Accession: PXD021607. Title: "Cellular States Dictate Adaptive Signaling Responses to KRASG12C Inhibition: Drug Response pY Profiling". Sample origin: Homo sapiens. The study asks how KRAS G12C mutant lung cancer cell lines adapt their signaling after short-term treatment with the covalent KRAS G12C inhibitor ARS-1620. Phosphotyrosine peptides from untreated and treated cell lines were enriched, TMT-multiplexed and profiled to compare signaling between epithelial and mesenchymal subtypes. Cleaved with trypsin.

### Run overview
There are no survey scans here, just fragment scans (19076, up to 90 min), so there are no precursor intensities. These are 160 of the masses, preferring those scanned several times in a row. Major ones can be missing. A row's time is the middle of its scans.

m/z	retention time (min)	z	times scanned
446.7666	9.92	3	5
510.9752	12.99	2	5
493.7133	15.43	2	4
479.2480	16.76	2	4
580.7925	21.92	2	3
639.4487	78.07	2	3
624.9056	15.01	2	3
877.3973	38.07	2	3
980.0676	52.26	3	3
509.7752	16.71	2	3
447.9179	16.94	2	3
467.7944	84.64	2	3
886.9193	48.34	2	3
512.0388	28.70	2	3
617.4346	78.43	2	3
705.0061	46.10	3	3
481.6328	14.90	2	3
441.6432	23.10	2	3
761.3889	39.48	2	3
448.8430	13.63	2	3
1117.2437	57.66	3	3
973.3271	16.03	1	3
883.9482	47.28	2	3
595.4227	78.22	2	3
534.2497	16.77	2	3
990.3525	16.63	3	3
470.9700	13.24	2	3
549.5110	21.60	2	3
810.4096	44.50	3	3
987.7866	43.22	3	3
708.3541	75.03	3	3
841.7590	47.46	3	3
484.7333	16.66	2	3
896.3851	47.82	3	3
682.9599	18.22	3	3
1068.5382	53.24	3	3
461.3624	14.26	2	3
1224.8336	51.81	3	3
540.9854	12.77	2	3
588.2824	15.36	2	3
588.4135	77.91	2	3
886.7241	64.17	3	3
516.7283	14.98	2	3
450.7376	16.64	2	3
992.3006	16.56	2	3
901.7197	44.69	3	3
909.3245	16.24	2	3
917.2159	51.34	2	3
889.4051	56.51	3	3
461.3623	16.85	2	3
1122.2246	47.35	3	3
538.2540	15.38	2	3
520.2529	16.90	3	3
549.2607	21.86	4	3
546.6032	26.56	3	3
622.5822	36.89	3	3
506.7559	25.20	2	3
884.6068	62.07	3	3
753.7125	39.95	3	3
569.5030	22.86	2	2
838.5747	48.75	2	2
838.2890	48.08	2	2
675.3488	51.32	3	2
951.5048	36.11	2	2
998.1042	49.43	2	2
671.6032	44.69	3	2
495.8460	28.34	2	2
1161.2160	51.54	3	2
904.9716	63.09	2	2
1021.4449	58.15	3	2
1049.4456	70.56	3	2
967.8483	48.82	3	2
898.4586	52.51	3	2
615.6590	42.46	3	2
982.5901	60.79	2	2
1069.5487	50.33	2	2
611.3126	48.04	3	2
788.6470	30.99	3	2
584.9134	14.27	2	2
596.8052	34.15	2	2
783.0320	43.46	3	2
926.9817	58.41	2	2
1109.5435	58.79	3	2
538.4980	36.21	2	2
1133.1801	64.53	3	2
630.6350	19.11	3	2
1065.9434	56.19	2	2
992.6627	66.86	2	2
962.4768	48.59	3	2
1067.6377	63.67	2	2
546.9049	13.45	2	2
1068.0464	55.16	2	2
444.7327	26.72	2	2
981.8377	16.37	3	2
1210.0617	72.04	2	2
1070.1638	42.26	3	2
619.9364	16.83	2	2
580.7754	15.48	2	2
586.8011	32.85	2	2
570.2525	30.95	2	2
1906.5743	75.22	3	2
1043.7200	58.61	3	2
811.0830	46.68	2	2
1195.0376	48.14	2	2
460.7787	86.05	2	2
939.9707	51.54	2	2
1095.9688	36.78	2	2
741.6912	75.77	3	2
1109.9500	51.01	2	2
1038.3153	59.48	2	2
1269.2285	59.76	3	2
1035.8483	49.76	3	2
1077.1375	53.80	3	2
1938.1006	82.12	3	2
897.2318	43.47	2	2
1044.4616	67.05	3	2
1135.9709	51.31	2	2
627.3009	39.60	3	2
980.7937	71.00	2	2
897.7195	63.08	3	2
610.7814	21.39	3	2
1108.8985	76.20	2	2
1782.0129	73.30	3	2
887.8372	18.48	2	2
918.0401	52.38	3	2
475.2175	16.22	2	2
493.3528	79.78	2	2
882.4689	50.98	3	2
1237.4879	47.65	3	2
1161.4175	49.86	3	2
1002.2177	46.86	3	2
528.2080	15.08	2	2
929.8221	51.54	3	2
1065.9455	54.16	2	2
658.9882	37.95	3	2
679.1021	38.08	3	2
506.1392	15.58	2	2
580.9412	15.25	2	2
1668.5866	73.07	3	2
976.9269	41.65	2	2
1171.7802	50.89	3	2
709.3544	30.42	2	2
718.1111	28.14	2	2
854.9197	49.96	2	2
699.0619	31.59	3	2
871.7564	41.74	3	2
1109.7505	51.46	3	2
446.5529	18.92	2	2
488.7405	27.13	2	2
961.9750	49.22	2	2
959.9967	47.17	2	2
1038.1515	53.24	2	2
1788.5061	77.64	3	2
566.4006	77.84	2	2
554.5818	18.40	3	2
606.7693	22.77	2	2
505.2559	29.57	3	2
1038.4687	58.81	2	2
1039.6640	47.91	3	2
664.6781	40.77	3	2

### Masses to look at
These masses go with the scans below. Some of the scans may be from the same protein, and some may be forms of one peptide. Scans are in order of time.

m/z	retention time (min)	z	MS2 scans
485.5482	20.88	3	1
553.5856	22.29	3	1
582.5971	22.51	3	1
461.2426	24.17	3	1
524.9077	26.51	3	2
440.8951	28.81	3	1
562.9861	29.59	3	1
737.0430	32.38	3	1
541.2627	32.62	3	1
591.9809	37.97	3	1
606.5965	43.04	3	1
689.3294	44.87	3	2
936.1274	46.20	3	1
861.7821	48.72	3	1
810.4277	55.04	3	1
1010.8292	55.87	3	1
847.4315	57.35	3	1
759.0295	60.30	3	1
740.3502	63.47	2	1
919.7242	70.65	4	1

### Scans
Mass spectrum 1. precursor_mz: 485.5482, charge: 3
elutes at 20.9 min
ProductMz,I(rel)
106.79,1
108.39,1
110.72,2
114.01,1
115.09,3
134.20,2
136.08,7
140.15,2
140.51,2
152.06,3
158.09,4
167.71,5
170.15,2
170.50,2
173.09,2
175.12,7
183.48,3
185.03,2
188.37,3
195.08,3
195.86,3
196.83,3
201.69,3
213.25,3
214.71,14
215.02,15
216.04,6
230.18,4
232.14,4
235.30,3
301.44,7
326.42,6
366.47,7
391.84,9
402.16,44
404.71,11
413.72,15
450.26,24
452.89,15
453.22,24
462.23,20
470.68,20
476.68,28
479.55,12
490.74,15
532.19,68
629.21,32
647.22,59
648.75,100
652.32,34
Ions assigned:
y1	175.12
y2	232.14
y4	532.19
y5	647.22
y6^2	402.16
b2	450.26
b4	652.32
b5^2	404.71
b6^2	462.23
b7^2	490.74
y1-NH3	158.09
y5-H2O	629.21
b6-H2O^2	453.22
p-H3PO4^3	452.89
p-H2O^3	479.55
Imm-Y	136.08
Imm-Y(ph)	216.04
Peptide candidates:
* [TMT6plex]-GYSDRDGY[Phospho]GR (prob. 0.99)
Protein: RNA-binding motif protein, X chromosome (RBMX, P38159)

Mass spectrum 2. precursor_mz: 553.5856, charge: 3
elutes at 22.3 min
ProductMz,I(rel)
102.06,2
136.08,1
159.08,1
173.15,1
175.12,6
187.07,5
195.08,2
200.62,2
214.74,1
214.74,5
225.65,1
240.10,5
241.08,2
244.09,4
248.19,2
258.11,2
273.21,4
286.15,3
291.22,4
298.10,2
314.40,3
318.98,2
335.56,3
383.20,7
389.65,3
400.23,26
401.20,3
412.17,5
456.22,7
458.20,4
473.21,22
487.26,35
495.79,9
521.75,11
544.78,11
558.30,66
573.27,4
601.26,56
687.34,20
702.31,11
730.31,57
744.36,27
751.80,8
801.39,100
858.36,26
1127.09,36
Ions assigned:
y1	175.12
y3	400.23
y3^2	200.62
y4	487.26
y5	558.30
y6	687.34
y7	744.36
y8	801.39
y8^2	401.20
b1	473.21
b2	601.26
b3	730.31
b4	858.36
y2-NH3	286.15
y3-NH3	383.20
y9-H2O^2	456.22
a2	573.27
a3	702.31
AS internal	159.08
GE internal	187.07
QE-H2O internal	240.10
GGE internal	244.09
QE internal	258.11
Imm-E	102.06
Imm-Y	136.08
Peptide candidates:
* [TMT6plex]-Y[Phospho]QEQGGEASPQR (prob. 0.99)
Protein: Drebrin-like protein (DBNL, Q9UJU6)

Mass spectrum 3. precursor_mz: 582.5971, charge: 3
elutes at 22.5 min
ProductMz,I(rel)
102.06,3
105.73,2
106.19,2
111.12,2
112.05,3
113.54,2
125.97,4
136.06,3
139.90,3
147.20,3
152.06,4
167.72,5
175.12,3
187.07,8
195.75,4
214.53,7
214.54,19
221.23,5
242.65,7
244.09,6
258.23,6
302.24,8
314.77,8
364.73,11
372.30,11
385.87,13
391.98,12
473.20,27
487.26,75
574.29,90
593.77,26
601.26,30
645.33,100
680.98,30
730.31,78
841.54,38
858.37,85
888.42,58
Ions assigned:
y1	175.12
y4	487.26
y5	574.29
y6	645.33
y9	888.42
b1	473.20
b2	601.26
b3	730.31
b4	858.37
GE internal	187.07
GGE internal	244.09
Imm-E	102.06
Peptide candidates:
* [TMT6plex]-Y[Phospho]QEQGGEASPQSR (prob. 0.99)
Protein: a variant or close relative of Drebrin-like protein (DBNL, Q9UJU6)

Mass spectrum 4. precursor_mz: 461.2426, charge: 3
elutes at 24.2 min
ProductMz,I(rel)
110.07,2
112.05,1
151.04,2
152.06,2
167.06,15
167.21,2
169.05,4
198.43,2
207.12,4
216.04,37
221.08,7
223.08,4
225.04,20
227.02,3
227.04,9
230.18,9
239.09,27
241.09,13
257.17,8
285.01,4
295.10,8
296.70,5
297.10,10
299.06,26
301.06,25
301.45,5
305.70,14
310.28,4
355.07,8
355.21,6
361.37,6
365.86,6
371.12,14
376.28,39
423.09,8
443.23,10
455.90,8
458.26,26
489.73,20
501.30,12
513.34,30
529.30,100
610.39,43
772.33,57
Ions assigned:
y1	376.28
y2	513.34
y2^2	257.17
y3	610.39
y3^2	305.70
b2	458.26
b3	529.30
b4	772.33
a3	501.30
Imm-H	110.07
Imm-Y(ph)	216.04
Peptide candidates:
* [TMT6plex]-NNAY[Phospho]PHK[TMT6plex] (prob. 0.90)
Protein: NHL repeat-containing protein 2 (NHLRC2, Q8NBF2)

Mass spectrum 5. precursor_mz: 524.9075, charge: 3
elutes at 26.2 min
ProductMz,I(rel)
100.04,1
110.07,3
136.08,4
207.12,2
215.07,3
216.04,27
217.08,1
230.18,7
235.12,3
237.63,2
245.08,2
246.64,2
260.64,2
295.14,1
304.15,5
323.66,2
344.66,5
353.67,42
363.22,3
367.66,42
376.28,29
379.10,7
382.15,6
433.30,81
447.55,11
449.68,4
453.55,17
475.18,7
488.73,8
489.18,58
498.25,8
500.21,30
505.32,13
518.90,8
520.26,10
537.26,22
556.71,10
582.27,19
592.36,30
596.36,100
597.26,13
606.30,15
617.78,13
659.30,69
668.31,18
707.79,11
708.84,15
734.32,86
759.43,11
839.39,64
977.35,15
Ions assigned:
y1	376.28
y2	433.30
y3	596.36
y4	839.39
y5^2	488.73
y6^2	537.26
y8^3	453.55
b1	100.04
b2	215.07
b4	500.21
b5	597.26
b6	734.32
b6^2	367.66
b7	977.35
b7^2	489.18
p-H2O^3	518.90
PH-CO internal	207.12
DE-CO internal	217.08
PH internal	235.12
DE internal	245.08
ERPH internal	520.26
Imm-H	110.07
Imm-Y	136.08
Imm-Y(ph)	216.04
Peptide candidates:
* [Acetyl]-GDERPHY[Phospho]YGK[TMT6plex] (prob. 0.99)
Protein: Choline transporter-like protein 2 (SLC44A2, Q8IWA5)

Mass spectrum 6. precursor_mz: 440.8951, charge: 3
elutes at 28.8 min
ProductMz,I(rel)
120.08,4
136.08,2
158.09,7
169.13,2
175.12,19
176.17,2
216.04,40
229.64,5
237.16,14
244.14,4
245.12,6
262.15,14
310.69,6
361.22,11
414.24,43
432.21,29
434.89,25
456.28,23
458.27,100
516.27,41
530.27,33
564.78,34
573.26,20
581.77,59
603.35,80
Ions assigned:
y1	175.12
y2	262.15
y3	361.22
y4	458.27
y4^2	229.64
b2^2	237.16
b3^2	310.69
b4^2	432.21
b6^2	530.27
y1-NH3	158.09
y2-H2O	244.14
y2-NH3	245.12
b2-NH3	456.28
b3-NH3	603.35
b7-H2O^2	564.78
p-H2O^3	434.89
Imm-F	120.08
Imm-Y	136.08
Imm-Y(ph)	216.04
Peptide candidates:
* [TMT6plex]-SRFY[Phospho]PVSR (prob. 0.99)
Protein: Pleckstrin homology domain-containing family A member 6 (PLEKHA6, Q9Y2H5)

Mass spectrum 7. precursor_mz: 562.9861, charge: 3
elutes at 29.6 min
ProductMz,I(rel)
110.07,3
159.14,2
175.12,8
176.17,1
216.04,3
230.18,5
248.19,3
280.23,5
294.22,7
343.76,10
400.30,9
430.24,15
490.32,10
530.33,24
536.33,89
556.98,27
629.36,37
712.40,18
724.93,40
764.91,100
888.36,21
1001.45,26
Ions assigned:
y1	175.12
y4	430.24
y7	888.36
y8	1001.45
b1^2	294.22
b2^2	343.76
b3^2	400.30
b6^2	629.36
b8-H2O^2	712.40
p-H3PO4^3	530.33
p-H2O^3	556.98
Imm-Y(ph)	216.04
Peptide candidates:
* [TMT6plex]-K[TMT6plex]VIY[Phospho]SQPSAR (prob. 0.95)
Protein: Junctional adhesion molecule A (F11R, Q9Y624)

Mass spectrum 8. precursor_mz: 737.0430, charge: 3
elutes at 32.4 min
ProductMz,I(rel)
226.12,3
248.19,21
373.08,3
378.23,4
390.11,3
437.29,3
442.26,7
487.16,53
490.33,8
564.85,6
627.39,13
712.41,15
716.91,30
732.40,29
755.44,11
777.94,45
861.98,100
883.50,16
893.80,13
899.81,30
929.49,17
Ions assigned:
y2	390.11
y3	487.16
b4^2	437.29
b7^2	564.85
b13^2	777.94
b15^2	861.98
y2-NH3	373.08
b11-NH3^2	712.41
PQ internal	226.12
Peptide candidates:
* [TMT6plex]-SQAK[TMT6plex]PGTPGGTGGPAPQY[Phospho] (prob. 0.90)
Protein: Ephrin type-B receptor 4 (EPHB4, P54760)

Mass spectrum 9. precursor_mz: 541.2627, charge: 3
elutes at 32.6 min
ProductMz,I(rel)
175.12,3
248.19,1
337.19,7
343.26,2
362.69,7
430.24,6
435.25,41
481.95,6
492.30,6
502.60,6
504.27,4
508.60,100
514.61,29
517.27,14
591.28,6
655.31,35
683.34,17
Ions assigned:
y1	175.12
y4	430.24
y5	517.27
y6^2	337.19
y8^2	435.25
b1	343.26
y10-H3PO4^2	591.28
b3-H3PO4	655.31
b6-H3PO4^2	504.27
p-H3PO4^3	508.60
Peptide candidates:
* [TMT6plex]-IY[Phospho]S[Phospho]PVRSPSAR (prob. 0.99)
Protein: Pleckstrin homology domain-containing family A member 6 (PLEKHA6, Q9Y2H5)

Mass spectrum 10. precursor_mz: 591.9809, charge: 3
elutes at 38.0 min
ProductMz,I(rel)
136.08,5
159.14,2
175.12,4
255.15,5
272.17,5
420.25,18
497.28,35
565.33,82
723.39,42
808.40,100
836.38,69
Ions assigned:
y1	175.12
y2	272.17
y4	497.28
y7^2	420.25
b4	836.38
y2-NH3	255.15
y6-NH3	723.39
Imm-Y	136.08
Peptide candidates:
* [TMT6plex]-IY[Phospho]SYVVSRPQPR (prob. 0.65)
* [TMT6plex]-IYSY[Phospho]VVSRPQPR (prob. 0.25)
Protein: FAS-associated factor 2 (FAF2, Q96CS3)

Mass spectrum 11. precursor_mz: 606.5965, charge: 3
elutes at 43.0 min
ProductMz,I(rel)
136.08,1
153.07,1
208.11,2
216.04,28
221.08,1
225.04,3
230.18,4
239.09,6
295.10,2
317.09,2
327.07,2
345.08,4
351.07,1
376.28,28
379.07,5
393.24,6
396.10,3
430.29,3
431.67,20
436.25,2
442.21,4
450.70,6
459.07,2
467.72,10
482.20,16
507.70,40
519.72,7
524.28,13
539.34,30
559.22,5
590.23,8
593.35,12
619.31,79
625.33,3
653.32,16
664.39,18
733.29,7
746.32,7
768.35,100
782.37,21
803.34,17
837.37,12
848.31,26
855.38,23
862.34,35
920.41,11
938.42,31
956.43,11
Ions assigned:
y1	376.28
y2	619.31
y3	862.34
y3^2	431.67
y4^2	482.20
b1	393.24
b2	524.28
b3	653.32
b4	768.35
b5	855.38
b6	956.43
b5-H2O	837.37
b6-H2O	938.42
a3	625.33
TY[Phospho]-CO internal	317.09
TY[Phospho]-H2O internal	327.07
TY[Phospho] internal	345.08
Imm-Y	136.08
Imm-Y(ph)	216.04
Peptide candidates:
* [TMT6plex]-YMEDSTY[Phospho]Y[Phospho]K[TMT6plex] (prob. 0.90)
Protein: Focal adhesion kinase 1 (PTK2, Q05397)

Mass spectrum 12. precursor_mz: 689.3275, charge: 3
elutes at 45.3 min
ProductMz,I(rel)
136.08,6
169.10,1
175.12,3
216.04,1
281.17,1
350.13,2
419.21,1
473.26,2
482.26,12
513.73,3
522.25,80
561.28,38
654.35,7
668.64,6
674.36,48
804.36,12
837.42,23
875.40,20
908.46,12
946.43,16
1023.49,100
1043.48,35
Ions assigned:
y1	175.12
y4^2	281.17
y5	804.36
y6	875.40
y7	946.43
y8	1043.48
y8^2	522.25
b3	561.28
b4	674.36
b5	837.42
b6	908.46
b7	1023.49
y8-NH3^2	513.73
PA internal	169.10
YAD internal	350.13
Imm-Y	136.08
Imm-Y(ph)	216.04
Peptide candidates:
* [TMT6plex]-SEDIYADPAAY[Phospho]VMRR (prob. 0.99)
Protein: Pleckstrin homology domain-containing family A member 6 (PLEKHA6, Q9Y2H5)

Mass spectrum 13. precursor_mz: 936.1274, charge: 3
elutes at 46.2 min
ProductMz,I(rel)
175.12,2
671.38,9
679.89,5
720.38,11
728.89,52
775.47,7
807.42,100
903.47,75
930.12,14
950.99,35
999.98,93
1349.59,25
Ions assigned:
y1	175.12
y7	807.42
y11	1349.59
b4	775.47
b9^2	671.38
b10^2	728.89
b14^2	999.98
b10-NH3^2	720.38
p-NH3^3	930.12
Peptide candidates:
* [TMT6plex]-FERLPPRSEDIY[Phospho]ADPAAYVMR as its M+1 isotope (prob. 0.90)
Protein: Pleckstrin homology domain-containing family A member 6 (PLEKHA6, Q9Y2H5)

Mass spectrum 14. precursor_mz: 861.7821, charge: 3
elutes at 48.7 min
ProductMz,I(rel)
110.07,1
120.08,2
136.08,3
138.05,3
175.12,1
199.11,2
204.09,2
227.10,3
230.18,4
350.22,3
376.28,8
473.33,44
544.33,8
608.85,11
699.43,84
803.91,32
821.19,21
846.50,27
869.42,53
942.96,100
Ions assigned:
y1	376.28
y2	473.33
y4	699.43
y4^2	350.22
y5	846.50
b6^2	544.33
b7^2	608.85
b9^2	803.91
b10^2	869.42
b11^2	942.96
PE-CO internal	199.11
PE internal	227.10
Imm-F	120.08
Imm-Y	136.08
Peptide candidates:
* [TMT6plex]-SAVK[TMT6plex]NEEY[Phospho]FMFPEPK[TMT6plex] (prob. 0.99)
Protein: Maternal embryonic leucine zipper kinase (MELK, Q14680)

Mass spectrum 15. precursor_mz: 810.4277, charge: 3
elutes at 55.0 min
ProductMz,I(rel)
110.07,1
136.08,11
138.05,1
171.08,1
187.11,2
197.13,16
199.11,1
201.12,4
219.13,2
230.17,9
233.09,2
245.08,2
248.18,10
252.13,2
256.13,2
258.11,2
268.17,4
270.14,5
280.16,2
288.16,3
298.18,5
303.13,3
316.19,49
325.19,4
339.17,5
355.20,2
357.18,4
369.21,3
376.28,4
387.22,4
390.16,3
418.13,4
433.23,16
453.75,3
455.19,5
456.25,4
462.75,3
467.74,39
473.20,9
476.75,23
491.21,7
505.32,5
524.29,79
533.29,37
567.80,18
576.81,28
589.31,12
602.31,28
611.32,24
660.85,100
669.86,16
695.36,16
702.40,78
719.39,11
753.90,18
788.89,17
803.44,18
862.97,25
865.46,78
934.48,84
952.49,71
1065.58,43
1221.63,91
Ions assigned:
y2	219.13
y3	316.19
b4	589.31
b5	702.40
b6	865.46
b7	952.49
b8	1065.58
y2-H2O	201.12
y3-H2O	298.18
b7-H2O	934.48
b10-H2O	1221.63
SV internal	187.11
PV internal	197.13
SLS-H2O internal	270.14
SLS internal	288.16
SSQ internal	303.13
QPV internal	325.19
LSSV internal	387.22
SSSQ internal	390.16
Imm-Y	136.08
cleaved tag	230.17
Peptide candidates:
* [TMT6plex]-QSSGLYSLSSVVSVTSSSQPVT (prob. 0.90)

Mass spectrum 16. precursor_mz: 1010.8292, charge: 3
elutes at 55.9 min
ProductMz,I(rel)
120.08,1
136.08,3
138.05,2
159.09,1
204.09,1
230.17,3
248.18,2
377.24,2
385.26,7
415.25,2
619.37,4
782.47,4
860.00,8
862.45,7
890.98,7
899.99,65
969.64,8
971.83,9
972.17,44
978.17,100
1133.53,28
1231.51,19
Ions assigned:
y3	385.26
y7	969.64
y14^2	899.99
b1	377.24
b3	619.37
b5	862.45
b8	1231.51
y14-H2O^2	890.98
b8-H3PO4	1133.53
Imm-F	120.08
Imm-Y	136.08
cleaved tag	230.17
Peptide candidates:
* [TMT6plex]-FLEENS[Phospho]SDPTY[Phospho]TSSLGGK[TMT6plex]IPIR as its M+1 isotope (prob. 0.40)
* [TMT6plex]-FLEENSS[Phospho]DPTY[Phospho]TSSLGGK[TMT6plex]IPIR as its M+1 isotope (prob. 0.35)
* anything else (prob. 0.25)
Protein: Ephrin type-B receptor 4 (EPHB4, P54760), if the peptide is right

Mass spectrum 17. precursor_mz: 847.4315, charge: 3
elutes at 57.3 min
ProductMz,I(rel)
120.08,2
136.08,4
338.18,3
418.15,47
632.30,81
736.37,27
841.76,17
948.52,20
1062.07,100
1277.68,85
Ions assigned:
y2	418.15
y7^2	632.30
b5	736.37
b7	948.52
b10	1277.68
b15^2	1062.07
p-NH3^3	841.76
Imm-F	120.08
Imm-Y	136.08
Peptide candidates:
* [TMT6plex]-MGFGNLVTLDFPK[TMT6plex]EDY[Phospho]R (prob. 0.90)
Protein: Serine/threonine-protein kinase TAO3 (TAOK3, Q9H2K8)

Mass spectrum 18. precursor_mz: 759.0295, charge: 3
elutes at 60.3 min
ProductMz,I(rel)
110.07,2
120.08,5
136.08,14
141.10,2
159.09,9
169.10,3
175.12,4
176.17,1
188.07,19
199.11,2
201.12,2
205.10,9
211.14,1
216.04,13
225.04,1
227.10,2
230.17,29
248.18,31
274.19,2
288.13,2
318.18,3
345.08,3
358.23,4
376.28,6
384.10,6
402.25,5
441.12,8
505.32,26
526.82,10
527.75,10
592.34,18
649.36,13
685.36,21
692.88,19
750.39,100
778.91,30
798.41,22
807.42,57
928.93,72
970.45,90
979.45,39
Ions assigned:
y1	205.10
y2	318.18
b5^2	526.82
b6^2	592.34
b8^2	649.36
b9^2	692.88
b10^2	750.39
b11^2	778.91
b12^2	807.42
b13^2	928.93
b14^2	979.45
b12-H2O^2	798.41
b14-H2O^2	970.45
Y[Phospho]T internal	345.08
Imm-F	120.08
Imm-Y	136.08
Imm-W	159.09
Imm-Y(ph)	216.04
cleaved tag	230.17
Peptide candidates:
* [TMT6plex]-K[TMT6plex]GNFFMGGSDGGY[Phospho]TIW (prob. 0.99)
Protein: DAZ-associated protein 2 (DAZAP2, Q15038)

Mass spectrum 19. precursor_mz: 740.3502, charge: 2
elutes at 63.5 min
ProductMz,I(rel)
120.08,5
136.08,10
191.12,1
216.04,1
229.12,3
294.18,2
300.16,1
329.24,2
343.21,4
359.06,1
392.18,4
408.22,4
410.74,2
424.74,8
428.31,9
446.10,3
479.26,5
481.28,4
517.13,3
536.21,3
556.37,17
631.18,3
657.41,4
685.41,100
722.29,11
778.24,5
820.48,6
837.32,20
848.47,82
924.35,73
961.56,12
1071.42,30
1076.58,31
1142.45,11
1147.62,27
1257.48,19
Ions assigned:
b1	329.24
b2	428.31
b3	556.37
b4	685.41
b5	848.47
b6	961.56
b7	1076.58
b8	1147.62
a4	657.41
a5	820.48
ID internal	229.12
IDA internal	300.16
YID internal	392.18
Imm-F	120.08
Imm-Y	136.08
Peptide candidates:
* [TMT6plex]-VVQEYIDAFS[Phospho] (prob. 0.99)
Protein: Receptor-type tyrosine-protein phosphatase alpha (PTPRA, P18433)

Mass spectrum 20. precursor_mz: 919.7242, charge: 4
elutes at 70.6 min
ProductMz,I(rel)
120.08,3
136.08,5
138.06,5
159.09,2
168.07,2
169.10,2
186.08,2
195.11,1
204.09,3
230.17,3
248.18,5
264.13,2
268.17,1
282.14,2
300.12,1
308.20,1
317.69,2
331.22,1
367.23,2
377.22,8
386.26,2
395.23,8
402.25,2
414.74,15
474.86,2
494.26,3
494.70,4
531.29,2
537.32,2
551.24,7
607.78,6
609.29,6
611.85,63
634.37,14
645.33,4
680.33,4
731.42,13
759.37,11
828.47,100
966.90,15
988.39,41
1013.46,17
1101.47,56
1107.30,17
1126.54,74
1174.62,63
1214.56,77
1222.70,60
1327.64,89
Ions assigned:
y5	537.32
y6	634.37
y6^2	317.69
y7	731.42
y8	828.47
y8^2	414.74
y12	1222.70
y12^2	611.85
y23^2	1174.62
b6	988.39
b7	1101.47
b8	1214.56
b9	1327.64
PA internal	169.10
PP internal	195.11
PPS-H2O internal	264.13
PLG internal	268.17
PPS internal	282.14
IPP internal	308.20
LPPS internal	395.23
PPLGE internal	494.26
PPLGED internal	609.29
Imm-F	120.08
Imm-Y	136.08
cleaved tag	230.17
Peptide candidates:
* [TMT6plex]-TPS[Phospho]DYDLLIPPLGEDAFDALPPSLPPPPPPAR as its M+1 isotope (prob. 0.90)

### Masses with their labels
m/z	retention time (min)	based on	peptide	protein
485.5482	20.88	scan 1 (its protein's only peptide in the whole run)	[TMT6plex]-GYSDRDGY[Phospho]GR	RBMX (rests on one peptide)
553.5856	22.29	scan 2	[TMT6plex]-Y[Phospho]QEQGGEASPQR	DBNL
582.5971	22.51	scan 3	[TMT6plex]-Y[Phospho]QEQGGEASPQSR	a variant or close relative of DBNL
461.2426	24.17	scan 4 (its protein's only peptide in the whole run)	[TMT6plex]-NNAY[Phospho]PHK[TMT6plex]	NHLRC2 (rests on one peptide)
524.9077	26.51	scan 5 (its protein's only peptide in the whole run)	[Acetyl]-GDERPHY[Phospho]YGK[TMT6plex]	SLC44A2 (rests on one peptide)
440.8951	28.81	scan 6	[TMT6plex]-SRFY[Phospho]PVSR	PLEKHA6
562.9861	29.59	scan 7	[TMT6plex]-K[TMT6plex]VIY[Phospho]SQPSAR	F11R
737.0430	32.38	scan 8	[TMT6plex]-SQAK[TMT6plex]PGTPGGTGGPAPQY[Phospho]	EPHB4
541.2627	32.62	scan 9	[TMT6plex]-IY[Phospho]S[Phospho]PVRSPSAR	PLEKHA6
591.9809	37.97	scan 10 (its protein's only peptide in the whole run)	[TMT6plex]-IY[Phospho]SYVVSRPQPR (site uncertain)	FAF2 (rests on one peptide)
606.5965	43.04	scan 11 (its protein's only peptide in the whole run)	[TMT6plex]-YMEDSTY[Phospho]Y[Phospho]K[TMT6plex]	PTK2 (rests on one peptide)
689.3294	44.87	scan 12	[TMT6plex]-SEDIYADPAAY[Phospho]VMRR	PLEKHA6
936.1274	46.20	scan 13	[TMT6plex]-FERLPPRSEDIY[Phospho]ADPAAYVMR as its M+1 isotope	PLEKHA6
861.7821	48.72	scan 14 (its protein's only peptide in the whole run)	[TMT6plex]-SAVK[TMT6plex]NEEY[Phospho]FMFPEPK[TMT6plex]	MELK (rests on one peptide)
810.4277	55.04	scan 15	[TMT6plex]-QSSGLYSLSSVVSVTSSSQPVT	-
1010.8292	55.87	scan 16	[TMT6plex]-FLEENS[Phospho]SDPTY[Phospho]TSSLGGK[TMT6plex]IPIR as its M+1 isotope (only a guess)	EPHB4, if the peptide is right
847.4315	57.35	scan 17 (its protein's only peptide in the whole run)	[TMT6plex]-MGFGNLVTLDFPK[TMT6plex]EDY[Phospho]R	TAOK3 (rests on one peptide)
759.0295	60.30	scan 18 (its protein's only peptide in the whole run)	[TMT6plex]-K[TMT6plex]GNFFMGGSDGGY[Phospho]TIW	DAZAP2 (rests on one peptide)
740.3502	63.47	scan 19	[TMT6plex]-VVQEYIDAFS[Phospho]	PTPRA
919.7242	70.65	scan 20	[TMT6plex]-TPS[Phospho]DYDLLIPPLGEDAFDALPPSLPPPPPPAR as its M+1 isotope	-

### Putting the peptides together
- Scans 2 and 3: 2 peptides of Drebrin-like protein (DBNL, Q9UJU6) or of its close relatives.
- Scans 6, 9, 12 and 13: 4 peptides of Pleckstrin homology domain-containing family A member 6 (PLEKHA6, Q9Y2H5). These scans cover residues 338-345 and 470-502 of its 1048 residues.